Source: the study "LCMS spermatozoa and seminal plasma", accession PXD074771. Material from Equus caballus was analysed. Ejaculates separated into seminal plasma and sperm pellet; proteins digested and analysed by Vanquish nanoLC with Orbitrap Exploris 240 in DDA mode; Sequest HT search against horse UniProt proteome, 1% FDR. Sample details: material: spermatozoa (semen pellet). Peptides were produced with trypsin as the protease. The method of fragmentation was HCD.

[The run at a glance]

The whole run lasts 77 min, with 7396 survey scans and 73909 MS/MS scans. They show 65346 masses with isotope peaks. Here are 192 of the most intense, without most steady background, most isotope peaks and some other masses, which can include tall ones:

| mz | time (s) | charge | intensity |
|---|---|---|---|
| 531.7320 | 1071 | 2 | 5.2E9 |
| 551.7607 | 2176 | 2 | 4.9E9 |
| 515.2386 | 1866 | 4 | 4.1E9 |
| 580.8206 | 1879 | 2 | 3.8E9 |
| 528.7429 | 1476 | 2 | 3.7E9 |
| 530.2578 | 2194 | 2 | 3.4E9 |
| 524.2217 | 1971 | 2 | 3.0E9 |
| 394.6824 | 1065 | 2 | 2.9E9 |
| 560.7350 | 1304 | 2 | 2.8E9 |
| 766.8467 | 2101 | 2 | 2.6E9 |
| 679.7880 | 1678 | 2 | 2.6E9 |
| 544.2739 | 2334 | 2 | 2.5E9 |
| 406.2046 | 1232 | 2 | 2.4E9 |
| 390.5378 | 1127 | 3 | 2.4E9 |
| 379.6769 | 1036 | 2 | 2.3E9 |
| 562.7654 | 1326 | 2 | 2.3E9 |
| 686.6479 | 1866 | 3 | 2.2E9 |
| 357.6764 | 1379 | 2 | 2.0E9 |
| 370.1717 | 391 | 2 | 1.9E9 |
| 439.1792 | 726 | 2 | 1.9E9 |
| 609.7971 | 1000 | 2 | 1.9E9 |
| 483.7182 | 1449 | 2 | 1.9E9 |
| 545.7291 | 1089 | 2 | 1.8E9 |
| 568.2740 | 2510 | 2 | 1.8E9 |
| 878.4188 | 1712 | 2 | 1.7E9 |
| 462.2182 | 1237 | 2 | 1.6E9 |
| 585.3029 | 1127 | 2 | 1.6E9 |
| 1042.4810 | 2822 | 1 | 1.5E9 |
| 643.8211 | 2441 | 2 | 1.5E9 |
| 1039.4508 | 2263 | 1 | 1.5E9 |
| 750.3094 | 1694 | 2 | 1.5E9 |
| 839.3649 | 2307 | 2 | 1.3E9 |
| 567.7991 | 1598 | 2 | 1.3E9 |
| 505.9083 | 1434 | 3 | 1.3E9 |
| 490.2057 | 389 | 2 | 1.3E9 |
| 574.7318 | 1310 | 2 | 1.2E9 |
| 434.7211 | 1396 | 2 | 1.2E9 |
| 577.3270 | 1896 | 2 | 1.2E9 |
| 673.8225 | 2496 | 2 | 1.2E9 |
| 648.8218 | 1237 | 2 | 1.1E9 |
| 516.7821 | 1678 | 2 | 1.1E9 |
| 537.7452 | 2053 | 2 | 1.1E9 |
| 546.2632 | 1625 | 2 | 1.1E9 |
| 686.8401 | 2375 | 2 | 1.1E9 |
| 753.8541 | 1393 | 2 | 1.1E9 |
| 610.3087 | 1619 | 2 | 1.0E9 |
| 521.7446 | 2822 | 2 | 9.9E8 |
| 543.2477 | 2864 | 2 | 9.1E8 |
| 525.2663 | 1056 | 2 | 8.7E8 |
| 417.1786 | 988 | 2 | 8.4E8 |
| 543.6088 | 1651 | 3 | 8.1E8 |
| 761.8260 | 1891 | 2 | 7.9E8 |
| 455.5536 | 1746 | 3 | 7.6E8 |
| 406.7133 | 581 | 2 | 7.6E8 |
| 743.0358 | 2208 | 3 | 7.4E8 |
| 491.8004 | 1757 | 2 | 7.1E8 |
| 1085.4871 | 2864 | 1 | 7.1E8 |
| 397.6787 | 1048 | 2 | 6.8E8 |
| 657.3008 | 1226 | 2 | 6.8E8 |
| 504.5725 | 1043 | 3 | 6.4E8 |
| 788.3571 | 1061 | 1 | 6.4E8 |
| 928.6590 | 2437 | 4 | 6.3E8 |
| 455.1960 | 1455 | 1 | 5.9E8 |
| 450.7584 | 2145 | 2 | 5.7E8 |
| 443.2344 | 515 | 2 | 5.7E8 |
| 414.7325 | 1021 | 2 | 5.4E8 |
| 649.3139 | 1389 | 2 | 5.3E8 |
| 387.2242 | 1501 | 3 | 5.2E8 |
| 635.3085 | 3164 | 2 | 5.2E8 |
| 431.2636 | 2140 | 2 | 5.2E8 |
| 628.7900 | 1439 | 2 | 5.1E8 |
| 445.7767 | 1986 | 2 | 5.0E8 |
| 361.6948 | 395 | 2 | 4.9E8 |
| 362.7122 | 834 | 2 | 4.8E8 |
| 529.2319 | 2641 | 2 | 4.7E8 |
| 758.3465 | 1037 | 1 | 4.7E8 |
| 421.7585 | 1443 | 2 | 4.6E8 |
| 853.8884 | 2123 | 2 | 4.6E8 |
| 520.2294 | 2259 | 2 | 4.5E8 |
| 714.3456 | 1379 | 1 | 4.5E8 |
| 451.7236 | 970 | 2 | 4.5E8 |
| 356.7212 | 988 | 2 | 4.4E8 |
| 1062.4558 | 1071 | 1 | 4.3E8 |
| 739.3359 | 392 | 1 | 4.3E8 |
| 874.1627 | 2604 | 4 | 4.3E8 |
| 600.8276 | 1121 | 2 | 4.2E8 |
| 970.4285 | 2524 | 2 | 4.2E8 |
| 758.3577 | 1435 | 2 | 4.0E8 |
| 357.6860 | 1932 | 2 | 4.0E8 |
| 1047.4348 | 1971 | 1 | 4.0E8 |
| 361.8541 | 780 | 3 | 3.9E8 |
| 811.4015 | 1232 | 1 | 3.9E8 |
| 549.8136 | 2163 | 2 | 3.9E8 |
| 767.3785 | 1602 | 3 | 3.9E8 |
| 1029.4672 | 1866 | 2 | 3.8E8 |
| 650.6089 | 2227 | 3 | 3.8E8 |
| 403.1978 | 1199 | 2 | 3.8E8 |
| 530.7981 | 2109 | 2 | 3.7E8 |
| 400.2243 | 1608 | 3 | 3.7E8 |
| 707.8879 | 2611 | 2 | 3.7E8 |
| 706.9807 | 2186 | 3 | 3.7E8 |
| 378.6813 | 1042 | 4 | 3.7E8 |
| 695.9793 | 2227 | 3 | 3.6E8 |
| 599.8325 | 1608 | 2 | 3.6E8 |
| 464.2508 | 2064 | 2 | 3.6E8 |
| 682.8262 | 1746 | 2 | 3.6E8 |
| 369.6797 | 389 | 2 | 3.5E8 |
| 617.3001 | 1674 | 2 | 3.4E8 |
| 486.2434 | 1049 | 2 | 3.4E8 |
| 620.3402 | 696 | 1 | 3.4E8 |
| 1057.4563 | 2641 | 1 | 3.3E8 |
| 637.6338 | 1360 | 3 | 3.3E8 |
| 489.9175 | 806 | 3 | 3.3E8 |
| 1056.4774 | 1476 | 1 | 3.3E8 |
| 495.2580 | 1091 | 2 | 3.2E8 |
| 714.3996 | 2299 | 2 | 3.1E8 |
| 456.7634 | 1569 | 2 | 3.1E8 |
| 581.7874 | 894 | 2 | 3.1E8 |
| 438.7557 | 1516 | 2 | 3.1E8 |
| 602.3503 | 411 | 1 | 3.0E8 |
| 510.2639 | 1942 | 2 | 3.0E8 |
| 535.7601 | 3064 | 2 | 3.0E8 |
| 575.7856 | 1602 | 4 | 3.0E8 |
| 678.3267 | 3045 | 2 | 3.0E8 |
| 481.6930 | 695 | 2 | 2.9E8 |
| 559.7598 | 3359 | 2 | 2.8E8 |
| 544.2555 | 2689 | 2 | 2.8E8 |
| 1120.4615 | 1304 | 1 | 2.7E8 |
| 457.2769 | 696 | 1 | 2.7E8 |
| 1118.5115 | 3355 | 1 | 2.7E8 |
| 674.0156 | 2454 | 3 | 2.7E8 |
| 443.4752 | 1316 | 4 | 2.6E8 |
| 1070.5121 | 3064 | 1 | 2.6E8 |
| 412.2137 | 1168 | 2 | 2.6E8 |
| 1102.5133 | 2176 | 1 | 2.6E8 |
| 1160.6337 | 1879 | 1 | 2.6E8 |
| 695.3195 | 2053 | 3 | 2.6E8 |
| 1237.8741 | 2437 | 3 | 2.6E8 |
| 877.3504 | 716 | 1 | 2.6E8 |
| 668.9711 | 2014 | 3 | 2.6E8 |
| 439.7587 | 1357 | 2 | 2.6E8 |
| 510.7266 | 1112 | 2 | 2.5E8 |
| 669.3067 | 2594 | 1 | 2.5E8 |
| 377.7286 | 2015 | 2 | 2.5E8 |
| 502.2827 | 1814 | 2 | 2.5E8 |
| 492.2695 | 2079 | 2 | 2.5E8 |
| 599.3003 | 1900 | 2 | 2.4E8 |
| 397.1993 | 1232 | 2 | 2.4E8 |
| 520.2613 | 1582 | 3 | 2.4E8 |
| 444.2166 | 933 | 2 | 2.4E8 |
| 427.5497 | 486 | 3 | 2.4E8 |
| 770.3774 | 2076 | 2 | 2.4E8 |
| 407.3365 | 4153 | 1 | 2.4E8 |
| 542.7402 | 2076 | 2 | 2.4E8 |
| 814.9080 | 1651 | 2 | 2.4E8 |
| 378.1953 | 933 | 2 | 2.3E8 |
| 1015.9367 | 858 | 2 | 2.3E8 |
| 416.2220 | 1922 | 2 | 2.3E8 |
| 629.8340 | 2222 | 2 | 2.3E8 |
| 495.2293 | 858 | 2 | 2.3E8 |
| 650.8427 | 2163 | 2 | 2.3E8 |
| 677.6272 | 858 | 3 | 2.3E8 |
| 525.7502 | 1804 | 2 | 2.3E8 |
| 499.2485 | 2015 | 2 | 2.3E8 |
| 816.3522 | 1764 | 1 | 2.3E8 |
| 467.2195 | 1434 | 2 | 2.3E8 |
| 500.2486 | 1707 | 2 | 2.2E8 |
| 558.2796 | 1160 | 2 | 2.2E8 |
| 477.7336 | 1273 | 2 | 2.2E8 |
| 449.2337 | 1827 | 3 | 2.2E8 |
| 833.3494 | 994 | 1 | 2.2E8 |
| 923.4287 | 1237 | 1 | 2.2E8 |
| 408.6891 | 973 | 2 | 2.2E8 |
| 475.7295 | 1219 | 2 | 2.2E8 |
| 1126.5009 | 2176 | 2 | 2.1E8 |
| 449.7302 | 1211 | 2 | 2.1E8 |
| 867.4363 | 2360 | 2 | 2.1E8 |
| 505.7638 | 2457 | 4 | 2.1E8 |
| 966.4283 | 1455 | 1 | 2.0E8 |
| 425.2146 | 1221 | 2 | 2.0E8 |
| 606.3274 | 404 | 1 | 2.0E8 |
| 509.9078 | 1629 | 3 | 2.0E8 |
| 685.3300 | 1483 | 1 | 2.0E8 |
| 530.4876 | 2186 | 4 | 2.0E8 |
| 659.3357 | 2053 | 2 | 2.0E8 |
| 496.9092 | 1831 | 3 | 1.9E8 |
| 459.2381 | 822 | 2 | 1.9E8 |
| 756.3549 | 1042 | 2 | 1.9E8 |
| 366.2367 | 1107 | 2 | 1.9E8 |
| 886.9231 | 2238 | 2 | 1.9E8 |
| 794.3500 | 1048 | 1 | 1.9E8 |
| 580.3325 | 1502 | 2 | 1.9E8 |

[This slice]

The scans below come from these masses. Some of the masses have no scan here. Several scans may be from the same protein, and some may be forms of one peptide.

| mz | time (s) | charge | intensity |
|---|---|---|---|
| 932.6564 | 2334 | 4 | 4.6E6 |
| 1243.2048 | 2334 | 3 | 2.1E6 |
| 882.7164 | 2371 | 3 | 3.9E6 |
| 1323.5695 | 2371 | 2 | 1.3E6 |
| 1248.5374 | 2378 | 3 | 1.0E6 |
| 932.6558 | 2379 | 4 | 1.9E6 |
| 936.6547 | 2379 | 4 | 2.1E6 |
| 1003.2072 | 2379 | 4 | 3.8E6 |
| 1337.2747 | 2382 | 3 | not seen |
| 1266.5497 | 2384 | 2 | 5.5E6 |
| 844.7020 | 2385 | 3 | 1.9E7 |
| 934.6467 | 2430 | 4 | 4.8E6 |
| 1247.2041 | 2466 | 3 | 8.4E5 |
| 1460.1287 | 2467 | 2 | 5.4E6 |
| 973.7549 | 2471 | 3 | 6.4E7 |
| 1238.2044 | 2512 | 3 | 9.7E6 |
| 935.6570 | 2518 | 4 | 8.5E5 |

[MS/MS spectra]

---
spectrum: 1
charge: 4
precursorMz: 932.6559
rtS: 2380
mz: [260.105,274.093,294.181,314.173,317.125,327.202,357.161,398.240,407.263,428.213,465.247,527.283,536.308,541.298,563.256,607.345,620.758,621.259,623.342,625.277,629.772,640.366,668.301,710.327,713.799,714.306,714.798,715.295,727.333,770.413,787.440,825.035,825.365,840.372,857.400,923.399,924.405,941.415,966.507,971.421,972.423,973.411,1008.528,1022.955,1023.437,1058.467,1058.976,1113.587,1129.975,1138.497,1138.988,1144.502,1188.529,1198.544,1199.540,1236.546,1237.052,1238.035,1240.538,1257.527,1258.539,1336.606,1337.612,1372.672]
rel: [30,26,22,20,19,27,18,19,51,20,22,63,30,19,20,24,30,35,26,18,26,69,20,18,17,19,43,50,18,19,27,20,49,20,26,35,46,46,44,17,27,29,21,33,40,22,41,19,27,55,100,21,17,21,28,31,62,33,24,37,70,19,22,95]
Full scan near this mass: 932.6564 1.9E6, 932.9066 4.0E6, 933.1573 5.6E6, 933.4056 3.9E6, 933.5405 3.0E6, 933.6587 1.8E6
First choice: DVLHC[Carbamidomethyl]TNTW[Oxidation]NPVC[Carbamidomethyl]ATDDITYHNIC[Carbamidomethyl]TFC[Carbamidomethyl]QQK (0.40)
Source protein: Kazal-like domain-containing protein (LOC106781590, A0A3Q2I1A3), if the peptide is right
Labelled peaks: 465.247 b4, 563.256 y4, 620.758 b10-NH3²⁺, 621.259 b10-NH3²⁺ isotope, 625.277 b5, 668.301 y10²⁺, 710.327 y5, 727.333 b12²⁺, 840.372 b7, 923.399 b8-H2O, 924.405 b8-NH3, 941.415 b8, 971.421 y7, 1198.544 y9, 1199.540 y9 isotope, 1257.527 b10

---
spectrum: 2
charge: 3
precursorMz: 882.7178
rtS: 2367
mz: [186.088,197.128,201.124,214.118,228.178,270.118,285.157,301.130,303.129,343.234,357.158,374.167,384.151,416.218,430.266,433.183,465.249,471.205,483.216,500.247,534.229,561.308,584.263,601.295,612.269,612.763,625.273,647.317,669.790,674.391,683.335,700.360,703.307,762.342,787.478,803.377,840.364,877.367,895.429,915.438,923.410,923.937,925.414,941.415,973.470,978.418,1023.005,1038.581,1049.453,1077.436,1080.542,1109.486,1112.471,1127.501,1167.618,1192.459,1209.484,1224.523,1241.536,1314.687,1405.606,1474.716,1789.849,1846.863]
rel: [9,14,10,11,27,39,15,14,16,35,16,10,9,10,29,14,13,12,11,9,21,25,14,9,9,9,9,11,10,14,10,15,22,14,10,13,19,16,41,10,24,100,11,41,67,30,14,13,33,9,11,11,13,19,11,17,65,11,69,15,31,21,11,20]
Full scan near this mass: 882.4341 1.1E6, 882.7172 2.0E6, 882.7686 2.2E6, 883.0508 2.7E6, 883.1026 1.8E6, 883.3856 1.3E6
First choice: DVLHC[Carbamidomethyl]TNTWNPVC[Carbamidomethyl]ATDDITYHN (0.99)
Source protein: Kazal-like domain-containing protein (LOC106781590, A0A3Q2I1A3)
Labelled peaks: 197.128 internal PV, 270.118 y2, 301.130 internal WN, 357.158 internal PVC[Carbamidomethyl], 433.183 y3, 465.249 b4, 471.205 b8²⁺, 534.229 y4, 612.269 b10-H2O²⁺, 612.763 b10-NH3²⁺, 625.273 b5, 647.317 y5, 703.307 y12²⁺, 762.342 y6, 840.364 b7, 877.367 y7, 923.410 b8-H2O, 941.415 b8, 978.418 y8, 1049.453 y9, 1109.486 b9-H2O, 1127.501 b9, 1192.459 y10-NH3, 1209.484 y10, 1224.523 b10-NH3, 1241.536 b10, 1405.606 y12

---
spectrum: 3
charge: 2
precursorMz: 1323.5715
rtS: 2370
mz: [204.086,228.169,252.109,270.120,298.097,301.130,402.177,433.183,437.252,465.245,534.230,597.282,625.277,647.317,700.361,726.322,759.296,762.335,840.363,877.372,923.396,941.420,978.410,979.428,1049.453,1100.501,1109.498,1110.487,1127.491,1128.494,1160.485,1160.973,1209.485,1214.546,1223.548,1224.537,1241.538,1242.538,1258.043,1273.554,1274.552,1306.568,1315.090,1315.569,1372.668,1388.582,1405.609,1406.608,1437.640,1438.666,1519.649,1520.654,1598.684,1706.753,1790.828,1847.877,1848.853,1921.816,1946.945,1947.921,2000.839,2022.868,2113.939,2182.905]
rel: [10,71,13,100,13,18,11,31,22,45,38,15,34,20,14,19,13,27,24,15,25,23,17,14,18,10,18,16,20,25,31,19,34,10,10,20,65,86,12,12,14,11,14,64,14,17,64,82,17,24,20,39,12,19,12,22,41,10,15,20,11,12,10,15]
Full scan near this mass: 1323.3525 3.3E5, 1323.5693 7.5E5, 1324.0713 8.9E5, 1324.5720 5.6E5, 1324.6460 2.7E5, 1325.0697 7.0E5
The same neutral mass as scan 2, at another charge and at about the same time. Recurring here: that scan's y4, y5, y6, y7, y8, y9, y10 and y12.
First choice: DVLHC[Carbamidomethyl]TNTWNPVC[Carbamidomethyl]ATDDITYHN (0.99)
Source protein: Kazal-like domain-containing protein (LOC106781590, A0A3Q2I1A3)
Labelled peaks: 252.109 y2-H2O, 270.120 y2, 298.097 internal HC[Carbamidomethyl], 301.130 internal WN, 402.177 internal NTW, 433.183 y3, 437.252 a4, 465.245 b4, 534.230 y4, 597.282 a5, 625.277 b5, 647.317 y5, 726.322 b6, 762.335 y6, 840.363 b7, 877.372 y7, 923.396 b8-H2O, 941.420 b8, 978.410 y8, 1049.453 y9, 1109.498 b9-H2O, 1127.491 b9, 1128.494 b9 isotope, 1209.485 y10, 1241.538 b10, 1242.538 b10 isotope, 1388.582 y12-NH3, 1405.609 y12, 1406.608 y12 isotope, 1437.640 b12, 1519.649 y13

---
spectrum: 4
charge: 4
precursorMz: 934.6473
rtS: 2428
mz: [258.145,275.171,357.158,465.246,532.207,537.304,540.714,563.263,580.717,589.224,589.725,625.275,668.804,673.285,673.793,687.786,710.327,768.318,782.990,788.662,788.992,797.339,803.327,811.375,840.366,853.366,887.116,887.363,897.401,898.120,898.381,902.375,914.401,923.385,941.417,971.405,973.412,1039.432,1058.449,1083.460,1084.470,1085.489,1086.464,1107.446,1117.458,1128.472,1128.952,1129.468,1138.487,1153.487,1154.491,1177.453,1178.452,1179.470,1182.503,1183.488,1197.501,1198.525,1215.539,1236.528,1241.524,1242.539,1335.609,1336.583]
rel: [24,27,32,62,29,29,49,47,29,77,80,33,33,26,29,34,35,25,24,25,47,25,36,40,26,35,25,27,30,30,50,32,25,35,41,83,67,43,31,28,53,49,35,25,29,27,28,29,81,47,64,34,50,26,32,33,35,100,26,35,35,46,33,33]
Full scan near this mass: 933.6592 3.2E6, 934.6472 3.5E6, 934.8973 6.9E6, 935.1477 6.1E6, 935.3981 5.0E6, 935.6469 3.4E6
First choice: DVLHC[Carbamidomethyl]TNTWNPVC[Carbamidomethyl]ATDDITYHNIC[Carbamidomethyl]TFC[Carbamidomethyl]QQK + an aluminium ion in place of three protons (+23.958 Da) (site open) (0.40)
Source protein: Kazal-like domain-containing protein (LOC106781590, A0A3Q2I1A3), if the peptide is right
Labelled peaks: 258.145 y2-NH3, 275.171 y2, 357.158 internal PVC[Carbamidomethyl], 465.246 b4, 563.263 y4, 625.275 b5, 710.327 y5, 811.375 y6, 840.366 b7, 914.401 y14²⁺, 941.417 b8, 971.405 y7, 1058.449 b26³⁺, 1084.470 y8, 1154.491 b28³⁺, 1198.525 y9, 1241.524 b10, 1335.609 y10

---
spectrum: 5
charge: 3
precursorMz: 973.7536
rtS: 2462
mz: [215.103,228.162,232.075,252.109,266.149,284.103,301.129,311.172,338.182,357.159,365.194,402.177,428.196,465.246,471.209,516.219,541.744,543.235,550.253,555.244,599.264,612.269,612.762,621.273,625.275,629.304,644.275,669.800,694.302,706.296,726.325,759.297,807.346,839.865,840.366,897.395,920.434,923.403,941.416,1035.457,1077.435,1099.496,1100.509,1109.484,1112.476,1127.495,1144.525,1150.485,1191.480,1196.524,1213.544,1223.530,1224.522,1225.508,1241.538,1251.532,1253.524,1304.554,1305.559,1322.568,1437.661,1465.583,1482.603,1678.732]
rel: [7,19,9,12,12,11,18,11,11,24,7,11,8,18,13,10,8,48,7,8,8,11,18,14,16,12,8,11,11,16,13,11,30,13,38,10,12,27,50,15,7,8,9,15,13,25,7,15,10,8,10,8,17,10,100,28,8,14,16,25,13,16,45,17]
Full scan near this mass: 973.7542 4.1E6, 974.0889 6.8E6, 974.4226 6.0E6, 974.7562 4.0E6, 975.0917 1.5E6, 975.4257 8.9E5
Relative to scan 2, this peptide measures about 273.11 Da heavier. Shared peaks include scan 2's b4, b5, b7, b8, b8²⁺, b9 and b10. Shifted by that mass: scan 2's y2 to 543.235 (y4 here), y3 to 706.296 (y5 here), y4 to 807.346 (y6 here), y5 to 920.434 (y7 here), y6 to 1035.457 (y8 here).
First choice: DVLHC[Carbamidomethyl]TNTWNPVC[Carbamidomethyl]ATDDITYHNIC[Carbamidomethyl] (0.99)
Source protein: Kazal-like domain-containing protein (LOC106781590, A0A3Q2I1A3)
Labelled peaks: 215.103 b2, 232.075 internal C[Carbamidomethyl]A, 252.109 internal HN, 301.129 internal WN, 311.172 internal NPV, 357.159 internal PVC[Carbamidomethyl], 365.194 internal HNI, 402.177 internal NTW, 428.196 internal PVC[Carbamidomethyl]A, 465.246 b4, 471.209 b8²⁺, 516.219 internal NTWN, 543.235 y4, 555.244 b9-H2O²⁺, 612.269 b10-H2O²⁺, 612.762 b10-NH3²⁺, 621.273 b10²⁺, 625.275 b5, 644.275 internal PVC[Carbamidomethyl]ATD, 669.800 b11²⁺, 706.296 y5, 726.325 b6, 807.346 y6, 839.865 y14²⁺, 840.366 b7, 920.434 y7, 923.403 b8-H2O, 941.416 b8, 1035.457 y8, 1099.496 a9, 1109.484 b9-H2O, 1127.495 b9, 1150.485 y9, 1213.544 a10, 1223.530 b10-H2O, 1224.522 b10-NH3, 1241.538 b10, 1251.532 y10, 1304.554 y11-H2O, 1305.559 y11-H2O isotope, 1322.568 y11, 1437.661 b12, 1465.583 y12-NH3, 1482.603 y12, 1678.732 y14

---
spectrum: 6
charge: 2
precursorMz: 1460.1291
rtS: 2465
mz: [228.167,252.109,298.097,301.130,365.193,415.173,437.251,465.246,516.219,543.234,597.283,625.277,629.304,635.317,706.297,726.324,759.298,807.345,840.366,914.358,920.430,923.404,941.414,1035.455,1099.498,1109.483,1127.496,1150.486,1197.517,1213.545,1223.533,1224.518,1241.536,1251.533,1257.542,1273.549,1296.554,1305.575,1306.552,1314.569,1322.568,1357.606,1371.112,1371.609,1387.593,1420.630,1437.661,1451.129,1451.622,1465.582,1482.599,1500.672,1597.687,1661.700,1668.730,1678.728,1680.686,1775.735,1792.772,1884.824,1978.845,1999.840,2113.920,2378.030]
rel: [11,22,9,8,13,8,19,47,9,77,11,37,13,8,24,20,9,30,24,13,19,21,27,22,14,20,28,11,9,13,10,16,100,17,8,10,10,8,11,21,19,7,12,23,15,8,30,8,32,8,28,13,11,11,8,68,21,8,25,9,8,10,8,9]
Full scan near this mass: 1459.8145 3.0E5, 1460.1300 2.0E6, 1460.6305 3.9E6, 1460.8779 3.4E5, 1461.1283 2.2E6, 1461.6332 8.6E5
Same neutral mass as scan 5, at another charge and at about the same time. The peaks in common include scan 5's y6, y7, y8, y9, y10, y11, y12 and y14.
First choice: DVLHC[Carbamidomethyl]TNTWNPVC[Carbamidomethyl]ATDDITYHNIC[Carbamidomethyl] (0.99)
Source protein: Kazal-like domain-containing protein (LOC106781590, A0A3Q2I1A3)
Labelled peaks: 252.109 internal HN, 298.097 internal HC[Carbamidomethyl], 301.130 internal WN, 365.193 internal HNI, 415.173 internal YHN, 437.251 a4, 465.246 b4, 516.219 internal NTWN, 543.234 y4, 597.283 a5, 625.277 b5, 706.297 y5, 726.324 b6, 807.345 y6, 840.366 b7, 920.430 y7, 923.404 b8-H2O, 941.414 b8, 1035.455 y8, 1099.498 a9, 1109.483 b9-H2O, 1127.496 b9, 1150.486 y9, 1213.545 a10, 1223.533 b10-H2O, 1224.518 b10-NH3, 1241.536 b10, 1251.533 y10, 1257.542 b21²⁺, 1314.569 b22²⁺, 1322.568 y11, 1371.112 b23²⁺, 1371.609 b23²⁺ isotope, 1420.630 b12-NH3, 1437.661 b12, 1451.129 parent-H2O²⁺, 1451.622 parent-NH3²⁺, 1465.582 y12-NH3, 1482.599 y12, 1597.687 b13, 1661.700 y14-NH3, 1668.730 b14, 1678.728 y14, 1775.735 y15-NH3, 1792.772 y15, 1978.845 y16, 1999.840 b17

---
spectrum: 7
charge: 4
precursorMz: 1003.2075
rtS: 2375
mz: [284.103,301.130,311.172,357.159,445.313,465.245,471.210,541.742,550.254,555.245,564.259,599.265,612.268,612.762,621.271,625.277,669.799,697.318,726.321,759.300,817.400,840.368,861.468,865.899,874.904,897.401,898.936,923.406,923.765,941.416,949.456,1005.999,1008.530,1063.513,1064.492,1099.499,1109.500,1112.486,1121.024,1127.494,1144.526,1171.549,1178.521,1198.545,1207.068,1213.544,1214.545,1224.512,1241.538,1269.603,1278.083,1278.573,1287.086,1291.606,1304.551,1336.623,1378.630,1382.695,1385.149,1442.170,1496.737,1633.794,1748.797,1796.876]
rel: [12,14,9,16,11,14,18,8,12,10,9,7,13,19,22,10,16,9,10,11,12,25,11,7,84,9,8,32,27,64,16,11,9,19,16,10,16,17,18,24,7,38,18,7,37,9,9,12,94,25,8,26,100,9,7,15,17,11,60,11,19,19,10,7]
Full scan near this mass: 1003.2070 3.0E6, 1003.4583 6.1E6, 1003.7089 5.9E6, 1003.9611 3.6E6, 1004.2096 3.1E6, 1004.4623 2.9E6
Against scan 6, the neutral mass is about 1090.56 Da heavier. Recurring here: that scan's b4, b5, b6, b7, b8, b9 and b10. Shifted by that mass: that scan's y4 to 1633.794 (y12 here).
First choice: DVLHC[Carbamidomethyl]TNTWNPVC[Carbamidomethyl]ATDDITYHNIC[Carbamidomethyl]TFC[Carbamidomethyl]QQK[Carbamidomethyl]LK (0.65); alternatively DVLHC[Carbamidomethyl]TNTWNPVC[Carbamidomethyl]ATDDITYHNIC[Carbamidomethyl]TFC[Carbamidomethyl]QQKLK[Carbamidomethyl] (0.05)
Source protein: Kazal-like domain-containing protein (LOC106781590, A0A3Q2I1A3), if the peptide is right
Labelled peaks under the best match: 301.130 internal WN, 311.172 internal NPV, 357.159 internal PVC[Carbamidomethyl], 445.313 y3, 465.245 b4, 471.210 b8²⁺, 555.245 b9-H2O²⁺, 612.268 b10-H2O²⁺, 612.762 b10-NH3²⁺, 621.271 b10²⁺, 625.277 b5, 669.799 b11²⁺, 726.321 b6, 817.400 y12²⁺, 840.368 b7, 861.468 y6, 898.936 y13²⁺, 923.406 b8-H2O, 923.765 y22³⁺, 941.416 b8, 949.456 y14²⁺, 1005.999 y15²⁺, 1008.530 y7, 1063.513 y16²⁺, 1099.499 a9, 1121.024 y17²⁺, 1127.494 b9, 1171.549 y18²⁺, 1198.545 y19-NH3²⁺, 1207.068 y19²⁺, 1213.544 a10, 1214.545 a10 isotope, 1224.512 b10-NH3, 1241.538 b10, 1269.603 y9, 1278.083 y20-H2O²⁺, 1278.573 y20-NH3²⁺, 1287.086 y20²⁺, 1336.623 y21²⁺, 1382.695 y10, 1385.149 y22²⁺, 1442.170 y23²⁺, 1496.737 y11, 1633.794 y12

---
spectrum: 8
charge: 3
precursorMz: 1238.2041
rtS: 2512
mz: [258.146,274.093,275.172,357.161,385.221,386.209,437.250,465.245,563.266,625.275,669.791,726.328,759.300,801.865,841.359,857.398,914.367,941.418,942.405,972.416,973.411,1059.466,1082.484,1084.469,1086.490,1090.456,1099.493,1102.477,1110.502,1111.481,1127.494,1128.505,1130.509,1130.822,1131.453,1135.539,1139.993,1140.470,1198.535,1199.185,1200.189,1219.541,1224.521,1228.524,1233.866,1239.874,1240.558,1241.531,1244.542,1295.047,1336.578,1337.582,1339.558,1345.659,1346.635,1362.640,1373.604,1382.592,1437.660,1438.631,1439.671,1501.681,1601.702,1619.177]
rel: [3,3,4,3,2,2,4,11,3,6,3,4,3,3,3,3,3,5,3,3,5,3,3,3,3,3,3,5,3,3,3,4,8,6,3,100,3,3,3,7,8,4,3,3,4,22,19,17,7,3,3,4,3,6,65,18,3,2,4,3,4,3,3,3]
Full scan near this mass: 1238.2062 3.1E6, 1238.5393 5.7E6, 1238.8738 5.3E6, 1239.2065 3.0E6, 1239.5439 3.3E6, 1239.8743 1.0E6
Relative to scan 6, the neutral mass is about 793.35 Da heavier. Shared peaks include scan 6's b4, b5, b6, b8, b9, b10 and b12. Moved by the same mass: scan 6's y4 to 1336.578 (y10 here).
First choice: DVLHC[Carbamidomethyl]TNTWNPVC[Carbamidomethyl]ATDDITYHN[Deamidated]IC[Carbamidomethyl]TFC[Carbamidomethyl]QQK (0.55)
Source protein: Kazal-like domain-containing protein (LOC106781590, A0A3Q2I1A3), if the peptide is right
Labelled peaks: 258.146 y2-NH3, 275.172 y2, 385.221 y3-H2O, 386.209 y3-NH3, 437.250 a4, 465.245 b4, 563.266 y4, 625.275 b5, 669.791 b11²⁺, 726.328 b6, 857.398 y13²⁺, 941.418 b8, 972.416 y15²⁺, 1099.493 a9, 1127.494 b9, 1128.505 b9 isotope, 1224.521 b10-NH3, 1241.531 b10, 1336.578 y10, 1337.582 y10 isotope, 1437.660 b12

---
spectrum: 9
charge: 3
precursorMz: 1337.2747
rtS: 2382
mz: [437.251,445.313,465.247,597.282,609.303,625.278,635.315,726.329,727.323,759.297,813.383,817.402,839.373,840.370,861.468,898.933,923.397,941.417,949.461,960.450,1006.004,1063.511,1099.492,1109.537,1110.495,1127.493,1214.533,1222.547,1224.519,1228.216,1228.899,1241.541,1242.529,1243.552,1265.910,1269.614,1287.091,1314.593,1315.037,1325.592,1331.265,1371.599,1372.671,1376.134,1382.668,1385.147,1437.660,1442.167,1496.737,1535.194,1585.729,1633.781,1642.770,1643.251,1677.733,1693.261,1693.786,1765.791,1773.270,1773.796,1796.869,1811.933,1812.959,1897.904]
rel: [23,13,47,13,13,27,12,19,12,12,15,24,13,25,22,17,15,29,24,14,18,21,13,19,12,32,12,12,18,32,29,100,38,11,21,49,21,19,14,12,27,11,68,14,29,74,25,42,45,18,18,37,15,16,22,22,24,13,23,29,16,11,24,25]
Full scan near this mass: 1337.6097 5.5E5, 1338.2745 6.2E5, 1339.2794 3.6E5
Relative to scan 6, the neutral mass is about 1090.56 Da heavier. The peaks in common include scan 6's b4, b5, b6, b7, b8, b9, b10 and b12. Moved by the same mass: that scan's y4 to 1633.781 (y12 here), y5 to 1796.869 (y13 here), y6 to 1897.904 (y14 here).
First choice: DVLHC[Carbamidomethyl]TNTWNPVC[Carbamidomethyl]ATDDITYHNIC[Carbamidomethyl]TFC[Carbamidomethyl]QQK[Carbamidomethyl]LK (0.65); alternatively DVLHC[Carbamidomethyl]TNTWNPVC[Carbamidomethyl]ATDDITYHNIC[Carbamidomethyl]TFC[Carbamidomethyl]QQKLK[Carbamidomethyl] (0.05)
Source protein: Kazal-like domain-containing protein (LOC106781590, A0A3Q2I1A3), if the peptide is right
Labelled peaks under the best match: 437.251 a4, 445.313 y3, 465.247 b4, 597.282 a5, 625.278 b5, 635.315 y9²⁺, 726.329 b6, 817.402 y12²⁺, 840.370 b7, 861.468 y6, 898.933 y13²⁺, 923.397 b8-H2O, 941.417 b8, 949.461 y14²⁺, 1006.004 y15²⁺, 1063.511 y16²⁺, 1127.493 b9, 1224.519 b10-NH3, 1228.216 y29³⁺, 1241.541 b10, 1265.910 y30³⁺, 1269.614 y9, 1287.091 y20²⁺, 1331.265 parent-H2O³⁺, 1376.134 y22-H2O²⁺, 1385.147 y22²⁺, 1437.660 b12, 1442.167 y23²⁺, 1496.737 y11, 1535.194 y24²⁺, 1585.729 y25²⁺, 1633.781 y12, 1642.770 y26²⁺, 1693.261 y27²⁺, 1773.270 y28²⁺, 1796.869 y13, 1897.904 y14

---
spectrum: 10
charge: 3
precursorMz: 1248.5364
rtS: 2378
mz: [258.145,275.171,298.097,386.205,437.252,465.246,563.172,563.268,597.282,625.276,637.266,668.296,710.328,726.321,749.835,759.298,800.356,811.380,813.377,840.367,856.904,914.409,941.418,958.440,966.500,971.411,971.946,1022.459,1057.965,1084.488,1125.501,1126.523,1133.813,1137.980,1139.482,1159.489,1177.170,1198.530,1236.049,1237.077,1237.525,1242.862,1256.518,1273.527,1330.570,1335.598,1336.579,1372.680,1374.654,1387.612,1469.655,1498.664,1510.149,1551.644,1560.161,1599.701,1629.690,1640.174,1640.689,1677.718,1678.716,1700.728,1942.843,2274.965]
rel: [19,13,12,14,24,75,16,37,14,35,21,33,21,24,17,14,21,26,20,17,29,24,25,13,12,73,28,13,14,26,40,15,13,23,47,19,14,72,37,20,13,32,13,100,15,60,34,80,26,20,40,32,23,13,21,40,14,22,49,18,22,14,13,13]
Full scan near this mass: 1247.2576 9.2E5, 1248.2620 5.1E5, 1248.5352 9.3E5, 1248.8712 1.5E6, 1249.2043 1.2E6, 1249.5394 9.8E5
Against scan 6, this peptide measures about 824.34 Da heavier. Shared peaks include scan 6's b4, b5, b6, b7 and b8.
First choice: DVLHC[Carbamidomethyl]TNTW[Dioxidation]NPVC[Carbamidomethyl]ATDDITYHNIC[Carbamidomethyl]TFC[Carbamidomethyl]QQK (0.90)
Source protein: Kazal-like domain-containing protein (LOC106781590, A0A3Q2I1A3)
Labelled peaks: 258.145 y2-NH3, 275.171 y2, 298.097 internal HC[Carbamidomethyl], 386.205 y3-NH3, 437.252 a4, 465.246 b4, 563.268 y4, 597.282 a5, 625.276 b5, 637.266 b10²⁺, 668.296 y10²⁺, 710.328 y5, 726.321 b6, 749.835 y11²⁺, 800.356 y12²⁺, 811.380 y6, 840.367 b7, 856.904 y13²⁺, 914.409 y14²⁺, 941.418 b8, 971.411 y7, 1022.459 y16²⁺, 1057.965 y17²⁺, 1084.488 y8, 1137.980 y18²⁺, 1139.482 y27³⁺, 1159.489 b9, 1177.170 y28³⁺, 1198.530 y9, 1236.049 y20²⁺, 1242.862 parent-NH3³⁺, 1256.518 b10-NH3, 1273.527 b10, 1330.570 b22²⁺, 1335.598 y10, 1469.655 b12, 1498.664 y11, 1551.644 y25-NH3²⁺, 1560.161 y25²⁺, 1599.701 y12, 1629.690 b13, 1640.174 y26²⁺, 1640.689 y26²⁺ isotope, 1700.728 b14, 1942.843 y15, 2274.965 y18

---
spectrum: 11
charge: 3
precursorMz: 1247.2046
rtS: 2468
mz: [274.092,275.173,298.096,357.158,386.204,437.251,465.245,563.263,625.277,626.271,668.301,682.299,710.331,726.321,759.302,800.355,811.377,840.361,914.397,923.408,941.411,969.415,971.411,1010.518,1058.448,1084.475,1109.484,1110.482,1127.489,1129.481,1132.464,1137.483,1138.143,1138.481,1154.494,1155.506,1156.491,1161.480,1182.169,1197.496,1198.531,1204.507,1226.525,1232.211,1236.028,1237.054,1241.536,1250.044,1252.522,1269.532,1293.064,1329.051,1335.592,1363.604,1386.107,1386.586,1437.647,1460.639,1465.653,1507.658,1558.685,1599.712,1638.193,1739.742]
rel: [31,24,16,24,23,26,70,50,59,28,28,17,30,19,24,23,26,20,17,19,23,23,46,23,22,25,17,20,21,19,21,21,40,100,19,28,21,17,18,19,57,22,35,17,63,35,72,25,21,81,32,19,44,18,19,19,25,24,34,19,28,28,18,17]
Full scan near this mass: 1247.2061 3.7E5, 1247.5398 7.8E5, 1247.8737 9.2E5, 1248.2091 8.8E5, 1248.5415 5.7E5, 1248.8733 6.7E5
Relative to scan 10, this peptide measures about 4.00 Da lighter. Shared peaks include that scan's y8, y9, y10, y10²⁺, y12, y12²⁺, y14²⁺ and y20²⁺. Moved by the same mass, divided by the ion's charge: that scan's b9 to 1155.506, b10 to 1269.532, b12 to 1465.653, y26²⁺ to 1638.193, y27³⁺ to 1138.143.
First choice: DVLHC[Carbamidomethyl]TNT[Formyl]WNPVC[Carbamidomethyl]ATDDITYHNIC[Carbamidomethyl]TFC[Carbamidomethyl]QQK (0.75); alternatively DVLHC[Carbamidomethyl]TNTWNPVC[Carbamidomethyl]AT[Formyl]DDITYHNIC[Carbamidomethyl]TFC[Carbamidomethyl]QQK (0.10)
Source protein: Kazal-like domain-containing protein (LOC106781590, A0A3Q2I1A3)
Labelled peaks under the best match: 275.173 y2, 298.096 internal HC[Carbamidomethyl], 357.158 internal PVC[Carbamidomethyl], 386.204 y3-NH3, 437.251 a4, 465.245 b4, 563.263 y4, 625.277 b5, 626.271 b10-H2O²⁺, 668.301 y10²⁺, 710.331 y5, 726.321 b6, 800.355 y12²⁺, 811.377 y6, 840.361 b7, 914.397 y14²⁺, 941.411 a8, 969.415 b8, 971.411 y7, 1084.475 y8, 1127.489 a9, 1129.481 y18-NH3²⁺, 1137.483 b9-H2O, 1138.143 y27³⁺, 1138.481 b9-NH3, 1155.506 b9, 1198.531 y9, 1236.028 y20²⁺, 1241.536 parent-NH3³⁺, 1252.522 b10-NH3, 1269.532 b10, 1293.064 y21²⁺, 1335.592 y10, 1386.107 y22²⁺, 1465.653 b12, 1507.658 y24²⁺, 1599.712 y12, 1638.193 y26²⁺

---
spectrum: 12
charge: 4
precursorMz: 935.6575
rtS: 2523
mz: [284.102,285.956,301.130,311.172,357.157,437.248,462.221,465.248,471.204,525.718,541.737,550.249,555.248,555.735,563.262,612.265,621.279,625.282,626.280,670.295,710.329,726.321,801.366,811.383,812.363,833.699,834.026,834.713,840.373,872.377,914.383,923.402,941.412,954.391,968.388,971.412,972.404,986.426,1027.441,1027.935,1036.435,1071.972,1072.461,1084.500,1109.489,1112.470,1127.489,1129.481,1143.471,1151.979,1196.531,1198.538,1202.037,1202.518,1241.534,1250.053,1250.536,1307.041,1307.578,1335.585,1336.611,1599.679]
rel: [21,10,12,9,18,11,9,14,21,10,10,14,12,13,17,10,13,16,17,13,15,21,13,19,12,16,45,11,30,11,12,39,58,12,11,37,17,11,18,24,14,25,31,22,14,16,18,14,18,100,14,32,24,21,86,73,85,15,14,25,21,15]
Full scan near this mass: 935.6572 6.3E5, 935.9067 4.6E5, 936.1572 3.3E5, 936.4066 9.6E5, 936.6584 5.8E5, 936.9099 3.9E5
First choice: DVLHC[Carbamidomethyl]TNTWNPVC[Carbamidomethyl]AT[Formyl]DDITYHNIC[Carbamidomethyl]TFC[Carbamidomethyl]QQK (0.45); alternatively DVLHC[Carbamidomethyl]TNTWNPVC[Carbamidomethyl]ATDDIT[Formyl]YHNIC[Carbamidomethyl]TFC[Carbamidomethyl]QQK (0.40)
Source protein: Kazal-like domain-containing protein (LOC106781590, A0A3Q2I1A3)
Labelled peaks under the best match: 301.130 internal WN, 311.172 internal NPV, 357.157 internal PVC[Carbamidomethyl], 465.248 b4, 471.204 b8²⁺, 555.248 b9-H2O²⁺, 555.735 b9-NH3²⁺, 563.262 y4, 612.265 b10-H2O²⁺, 621.279 b10²⁺, 625.282 b5, 710.329 y5, 726.321 b6, 811.383 y6, 833.699 y20³⁺, 840.373 b7, 923.402 b8-H2O, 941.412 b8, 954.391 y7-NH3, 971.412 y7, 1027.441 y16-H2O²⁺, 1027.935 y16-NH3²⁺, 1036.435 y16²⁺, 1071.972 y17²⁺, 1084.500 y8, 1109.489 b9-H2O, 1112.470 b19-H2O²⁺, 1127.489 b9, 1143.471 y18-NH3²⁺, 1151.979 y18²⁺, 1198.538 y9, 1241.534 b10, 1250.053 y20²⁺, 1307.041 y21²⁺, 1335.585 y10, 1599.679 y12

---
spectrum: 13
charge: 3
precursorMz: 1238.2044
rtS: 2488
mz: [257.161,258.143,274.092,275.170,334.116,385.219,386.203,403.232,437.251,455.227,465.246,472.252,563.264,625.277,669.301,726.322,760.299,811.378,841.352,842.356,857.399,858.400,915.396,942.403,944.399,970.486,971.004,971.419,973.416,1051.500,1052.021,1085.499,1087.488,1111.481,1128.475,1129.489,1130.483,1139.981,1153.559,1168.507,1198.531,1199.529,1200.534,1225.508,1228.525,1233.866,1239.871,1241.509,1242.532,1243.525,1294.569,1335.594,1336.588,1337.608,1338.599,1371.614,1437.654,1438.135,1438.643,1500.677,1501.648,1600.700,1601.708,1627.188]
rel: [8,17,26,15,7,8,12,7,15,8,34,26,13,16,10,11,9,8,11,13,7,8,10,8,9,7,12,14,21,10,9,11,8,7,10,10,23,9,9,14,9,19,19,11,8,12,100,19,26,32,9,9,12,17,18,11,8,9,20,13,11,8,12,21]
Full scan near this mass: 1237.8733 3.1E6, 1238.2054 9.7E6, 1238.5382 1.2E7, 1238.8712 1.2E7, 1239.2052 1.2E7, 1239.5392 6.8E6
Relative to scan 10, this peptide measures about 31.00 Da lighter. The peaks in common include that scan's b5, b6, y2, y4, y6, y7, y9 and y10. Moved by the same mass: scan 10's b9 to 1128.475, b10 to 1242.532, b12 to 1438.643.
First choice: DVLHC[Carbamidomethyl]TN[Deamidated]TWNPVC[Carbamidomethyl]ATDDITYHNIC[Carbamidomethyl]TFC[Carbamidomethyl]QQK (0.98)
Source protein: Kazal-like domain-containing protein (LOC106781590, A0A3Q2I1A3)
Labelled peaks: 257.161 y2-H2O, 258.143 y2-NH3, 275.170 y2, 385.219 y3-H2O, 386.203 y3-NH3, 403.232 y3, 437.251 a4, 465.246 b4, 563.264 y4, 625.277 b5, 726.322 b6, 811.378 y6, 841.352 b7, 942.403 b8, 971.419 y7, 1128.475 b9, 1129.489 y18-NH3²⁺, 1198.531 y9, 1225.508 b10-NH3, 1242.532 b10, 1243.525 b10 isotope, 1335.594 y10, 1336.588 y10 isotope, 1371.614 b23²⁺, 1438.643 b12

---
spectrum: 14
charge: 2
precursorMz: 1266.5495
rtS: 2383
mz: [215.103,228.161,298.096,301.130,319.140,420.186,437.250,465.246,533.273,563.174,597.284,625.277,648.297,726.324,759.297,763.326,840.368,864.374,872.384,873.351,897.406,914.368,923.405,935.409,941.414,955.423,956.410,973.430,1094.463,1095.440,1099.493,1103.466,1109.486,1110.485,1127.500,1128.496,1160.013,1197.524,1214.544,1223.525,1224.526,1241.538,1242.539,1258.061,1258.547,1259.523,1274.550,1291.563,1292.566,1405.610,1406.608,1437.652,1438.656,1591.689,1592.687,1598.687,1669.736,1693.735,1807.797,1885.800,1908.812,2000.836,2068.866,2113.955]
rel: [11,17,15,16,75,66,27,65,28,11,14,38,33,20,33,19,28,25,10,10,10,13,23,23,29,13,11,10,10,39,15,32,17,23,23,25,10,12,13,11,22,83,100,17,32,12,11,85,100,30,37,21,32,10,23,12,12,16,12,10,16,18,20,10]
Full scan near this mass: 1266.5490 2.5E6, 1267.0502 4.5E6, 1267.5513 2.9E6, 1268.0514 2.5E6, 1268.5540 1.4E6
Against scan 3, this peptide measures about 114.04 Da lighter. Recurring here: scan 3's b4, b5, b6, b7, b8, b9, b10 and b12. Moved by the same mass: scan 3's y3 to 319.140 (y2 here), y4 to 420.186 (y3 here), y5 to 533.273 (y4 here), y6 to 648.297 (y5 here), y7 to 763.326 (y6 here).
First choice: DVLHC[Carbamidomethyl]TNTWNPVC[Carbamidomethyl]ATDDITYH (0.99)
Source protein: Kazal-like domain-containing protein (LOC106781590, A0A3Q2I1A3)
Labelled peaks: 215.103 b2, 298.096 internal HC[Carbamidomethyl], 301.130 y2-H2O, 319.140 y2, 420.186 y3, 437.250 a4, 465.246 b4, 533.273 y4, 597.284 a5, 625.277 b5, 648.297 y5, 726.324 b6, 763.326 y6, 840.368 b7, 864.374 y7, 923.405 b8-H2O, 935.409 y8, 941.414 b8, 1095.440 y9, 1099.493 a9, 1109.486 b9-H2O, 1110.485 b9-H2O isotope, 1127.500 b9, 1128.496 b9 isotope, 1223.525 b10-H2O, 1241.538 b10, 1242.539 b10 isotope, 1291.563 y11, 1292.566 y11 isotope, 1405.610 y12, 1406.608 y12 isotope, 1437.652 b12, 1438.656 b12 isotope, 1591.689 y13

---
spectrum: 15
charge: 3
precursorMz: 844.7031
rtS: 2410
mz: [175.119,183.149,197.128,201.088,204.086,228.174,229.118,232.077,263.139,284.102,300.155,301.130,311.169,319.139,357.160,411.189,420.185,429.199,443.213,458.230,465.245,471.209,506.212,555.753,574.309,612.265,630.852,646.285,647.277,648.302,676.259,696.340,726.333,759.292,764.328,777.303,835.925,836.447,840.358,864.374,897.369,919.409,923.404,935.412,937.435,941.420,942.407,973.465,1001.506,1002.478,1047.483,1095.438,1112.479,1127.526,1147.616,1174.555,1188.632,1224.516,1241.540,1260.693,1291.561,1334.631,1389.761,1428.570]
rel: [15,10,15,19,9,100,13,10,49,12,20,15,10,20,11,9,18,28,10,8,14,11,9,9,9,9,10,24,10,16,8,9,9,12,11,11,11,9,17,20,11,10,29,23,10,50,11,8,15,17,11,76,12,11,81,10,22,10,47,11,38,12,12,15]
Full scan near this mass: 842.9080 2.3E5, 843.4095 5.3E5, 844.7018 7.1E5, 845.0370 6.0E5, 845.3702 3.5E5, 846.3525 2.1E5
The same neutral mass as scan 14, at another charge and at about the same time. Shared peaks include that scan's b10, y2, y3, y5, y7, y8, y9 and y11.
First choice: DVLHC[Carbamidomethyl]TNTWNPVC[Carbamidomethyl]ATDDITYH (0.99)
Source protein: Kazal-like domain-containing protein (LOC106781590, A0A3Q2I1A3)
Labelled peaks: 301.130 y2-H2O, 311.169 internal NPV, 319.139 y2, 357.160 internal PVC[Carbamidomethyl], 420.185 y3, 465.245 b4, 471.209 b8²⁺, 612.265 b10-H2O²⁺, 646.285 y11²⁺, 648.302 y5, 726.333 b6, 840.358 b7, 864.374 y7, 923.404 b8-H2O, 935.412 y8, 941.420 b8, 1095.438 y9, 1224.516 b10-NH3, 1241.540 b10, 1291.561 y11

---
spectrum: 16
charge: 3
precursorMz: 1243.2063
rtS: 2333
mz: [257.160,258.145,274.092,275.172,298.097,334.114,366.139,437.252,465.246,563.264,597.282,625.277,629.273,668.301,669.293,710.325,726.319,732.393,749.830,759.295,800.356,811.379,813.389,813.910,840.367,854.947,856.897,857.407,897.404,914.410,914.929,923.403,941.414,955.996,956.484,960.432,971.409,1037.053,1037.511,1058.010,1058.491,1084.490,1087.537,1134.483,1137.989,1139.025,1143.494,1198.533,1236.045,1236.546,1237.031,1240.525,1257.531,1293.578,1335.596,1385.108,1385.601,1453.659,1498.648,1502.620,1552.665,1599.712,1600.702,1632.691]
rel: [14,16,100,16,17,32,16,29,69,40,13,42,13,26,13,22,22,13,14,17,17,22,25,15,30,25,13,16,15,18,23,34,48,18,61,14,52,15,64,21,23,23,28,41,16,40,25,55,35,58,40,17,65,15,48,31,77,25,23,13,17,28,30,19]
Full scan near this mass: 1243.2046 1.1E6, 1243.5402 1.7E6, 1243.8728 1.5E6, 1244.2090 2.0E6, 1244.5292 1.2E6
Compared with scan 13, this peptide measures about 15.01 Da heavier. Shared peaks include that scan's b5, b6, y2, y4, y6, y7, y9 and y10. Moved by the same mass: that scan's b9 to 1143.494, b10 to 1257.531, b12 to 1453.659.
First choice: DVLHC[Carbamidomethyl]TNTW[Oxidation]NPVC[Carbamidomethyl]ATDDITYHNIC[Carbamidomethyl]TFC[Carbamidomethyl]QQK (0.90)
Source protein: Kazal-like domain-containing protein (LOC106781590, A0A3Q2I1A3)
Labelled peaks: 257.160 y2-H2O, 258.145 y2-NH3, 275.172 y2, 298.097 internal HC[Carbamidomethyl], 437.252 a4, 465.246 b4, 563.264 y4, 597.282 a5, 625.277 b5, 629.273 b10²⁺, 668.301 y10²⁺, 669.293 b11-NH3²⁺, 710.325 y5, 726.319 b6, 749.830 y11²⁺, 800.356 y12²⁺, 811.379 y6, 840.367 b7, 856.897 y13²⁺, 914.410 y14²⁺, 923.403 b8-H2O, 941.414 b8, 971.409 y7, 1084.490 y8, 1137.989 y18²⁺, 1143.494 b9, 1198.533 y9, 1236.045 y20²⁺, 1236.546 y20²⁺ isotope, 1257.531 b10, 1335.596 y10, 1385.108 y22-H2O²⁺, 1385.601 y22-NH3²⁺, 1453.659 b12, 1498.648 y11, 1599.712 y12, 1600.702 y12 isotope

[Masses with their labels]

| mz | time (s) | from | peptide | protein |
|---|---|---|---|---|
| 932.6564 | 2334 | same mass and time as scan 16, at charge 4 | DVLHC[Carbamidomethyl]TNTW[Oxidation]NPVC[Carbamidomethyl]ATDDITYHNIC[Carbamidomethyl]TFC[Carbamidomethyl]QQK | Kazal-like domain-containing protein (A0A3Q2I1A3) |
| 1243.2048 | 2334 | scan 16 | DVLHC[Carbamidomethyl]TNTW[Oxidation]NPVC[Carbamidomethyl]ATDDITYHNIC[Carbamidomethyl]TFC[Carbamidomethyl]QQK | Kazal-like domain-containing protein (A0A3Q2I1A3) |
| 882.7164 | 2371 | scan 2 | DVLHC[Carbamidomethyl]TNTWNPVC[Carbamidomethyl]ATDDITYHN | Kazal-like domain-containing protein (A0A3Q2I1A3) |
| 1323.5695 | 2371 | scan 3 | DVLHC[Carbamidomethyl]TNTWNPVC[Carbamidomethyl]ATDDITYHN | Kazal-like domain-containing protein (A0A3Q2I1A3) |
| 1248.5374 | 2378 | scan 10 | DVLHC[Carbamidomethyl]TNTW[Dioxidation]NPVC[Carbamidomethyl]ATDDITYHNIC[Carbamidomethyl]TFC[Carbamidomethyl]QQK | Kazal-like domain-containing protein (A0A3Q2I1A3) |
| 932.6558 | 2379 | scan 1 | DVLHC[Carbamidomethyl]TNTW[Oxidation]NPVC[Carbamidomethyl]ATDDITYHNIC[Carbamidomethyl]TFC[Carbamidomethyl]QQK (only a guess) | Kazal-like domain-containing protein (A0A3Q2I1A3), if the peptide is right |
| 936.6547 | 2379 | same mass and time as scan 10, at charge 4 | DVLHC[Carbamidomethyl]TNTW[Dioxidation]NPVC[Carbamidomethyl]ATDDITYHNIC[Carbamidomethyl]TFC[Carbamidomethyl]QQK | Kazal-like domain-containing protein (A0A3Q2I1A3) |
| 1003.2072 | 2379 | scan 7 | DVLHC[Carbamidomethyl]TNTWNPVC[Carbamidomethyl]ATDDITYHNIC[Carbamidomethyl]TFC[Carbamidomethyl]QQK[Carbamidomethyl]LK (uncertain) | Kazal-like domain-containing protein (A0A3Q2I1A3), if the peptide is right |
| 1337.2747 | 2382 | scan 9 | DVLHC[Carbamidomethyl]TNTWNPVC[Carbamidomethyl]ATDDITYHNIC[Carbamidomethyl]TFC[Carbamidomethyl]QQK[Carbamidomethyl]LK (uncertain) | Kazal-like domain-containing protein (A0A3Q2I1A3), if the peptide is right |
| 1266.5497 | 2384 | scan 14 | DVLHC[Carbamidomethyl]TNTWNPVC[Carbamidomethyl]ATDDITYH | Kazal-like domain-containing protein (A0A3Q2I1A3) |
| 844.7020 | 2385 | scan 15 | DVLHC[Carbamidomethyl]TNTWNPVC[Carbamidomethyl]ATDDITYH | Kazal-like domain-containing protein (A0A3Q2I1A3) |
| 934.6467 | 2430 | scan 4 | DVLHC[Carbamidomethyl]TNTWNPVC[Carbamidomethyl]ATDDITYHNIC[Carbamidomethyl]TFC[Carbamidomethyl]QQK and an aluminium ion in place of three protons (+23.958 Da), position not fixed by the fragments (only a guess) | Kazal-like domain-containing protein (A0A3Q2I1A3), if the peptide is right |
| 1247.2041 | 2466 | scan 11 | DVLHC[Carbamidomethyl]TNT[Formyl]WNPVC[Carbamidomethyl]ATDDITYHNIC[Carbamidomethyl]TFC[Carbamidomethyl]QQK (site uncertain) | Kazal-like domain-containing protein (A0A3Q2I1A3) |
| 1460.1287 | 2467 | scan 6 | DVLHC[Carbamidomethyl]TNTWNPVC[Carbamidomethyl]ATDDITYHNIC[Carbamidomethyl] | Kazal-like domain-containing protein (A0A3Q2I1A3) |
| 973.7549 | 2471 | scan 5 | DVLHC[Carbamidomethyl]TNTWNPVC[Carbamidomethyl]ATDDITYHNIC[Carbamidomethyl] | Kazal-like domain-containing protein (A0A3Q2I1A3) |
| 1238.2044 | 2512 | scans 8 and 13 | DVLHC[Carbamidomethyl]TN[Deamidated]TWNPVC[Carbamidomethyl]ATDDITYHNIC[Carbamidomethyl]TFC[Carbamidomethyl]QQK | Kazal-like domain-containing protein (A0A3Q2I1A3) |
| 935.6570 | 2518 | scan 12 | DVLHC[Carbamidomethyl]TNTWNPVC[Carbamidomethyl]AT[Formyl]DDITYHNIC[Carbamidomethyl]TFC[Carbamidomethyl]QQK (site uncertain) | Kazal-like domain-containing protein (A0A3Q2I1A3) |

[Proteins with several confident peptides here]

- Scans 2, 3, 5, 6, 10, 11, 12, 13, 14, 15 and 16: 4 peptides of Kazal-like domain-containing protein (LOC106781590, A0A3Q2I1A3). These scans cover residues 124-153 of its 169 residues. Scans 1, 4, 7, 8 and 9 may belong here too.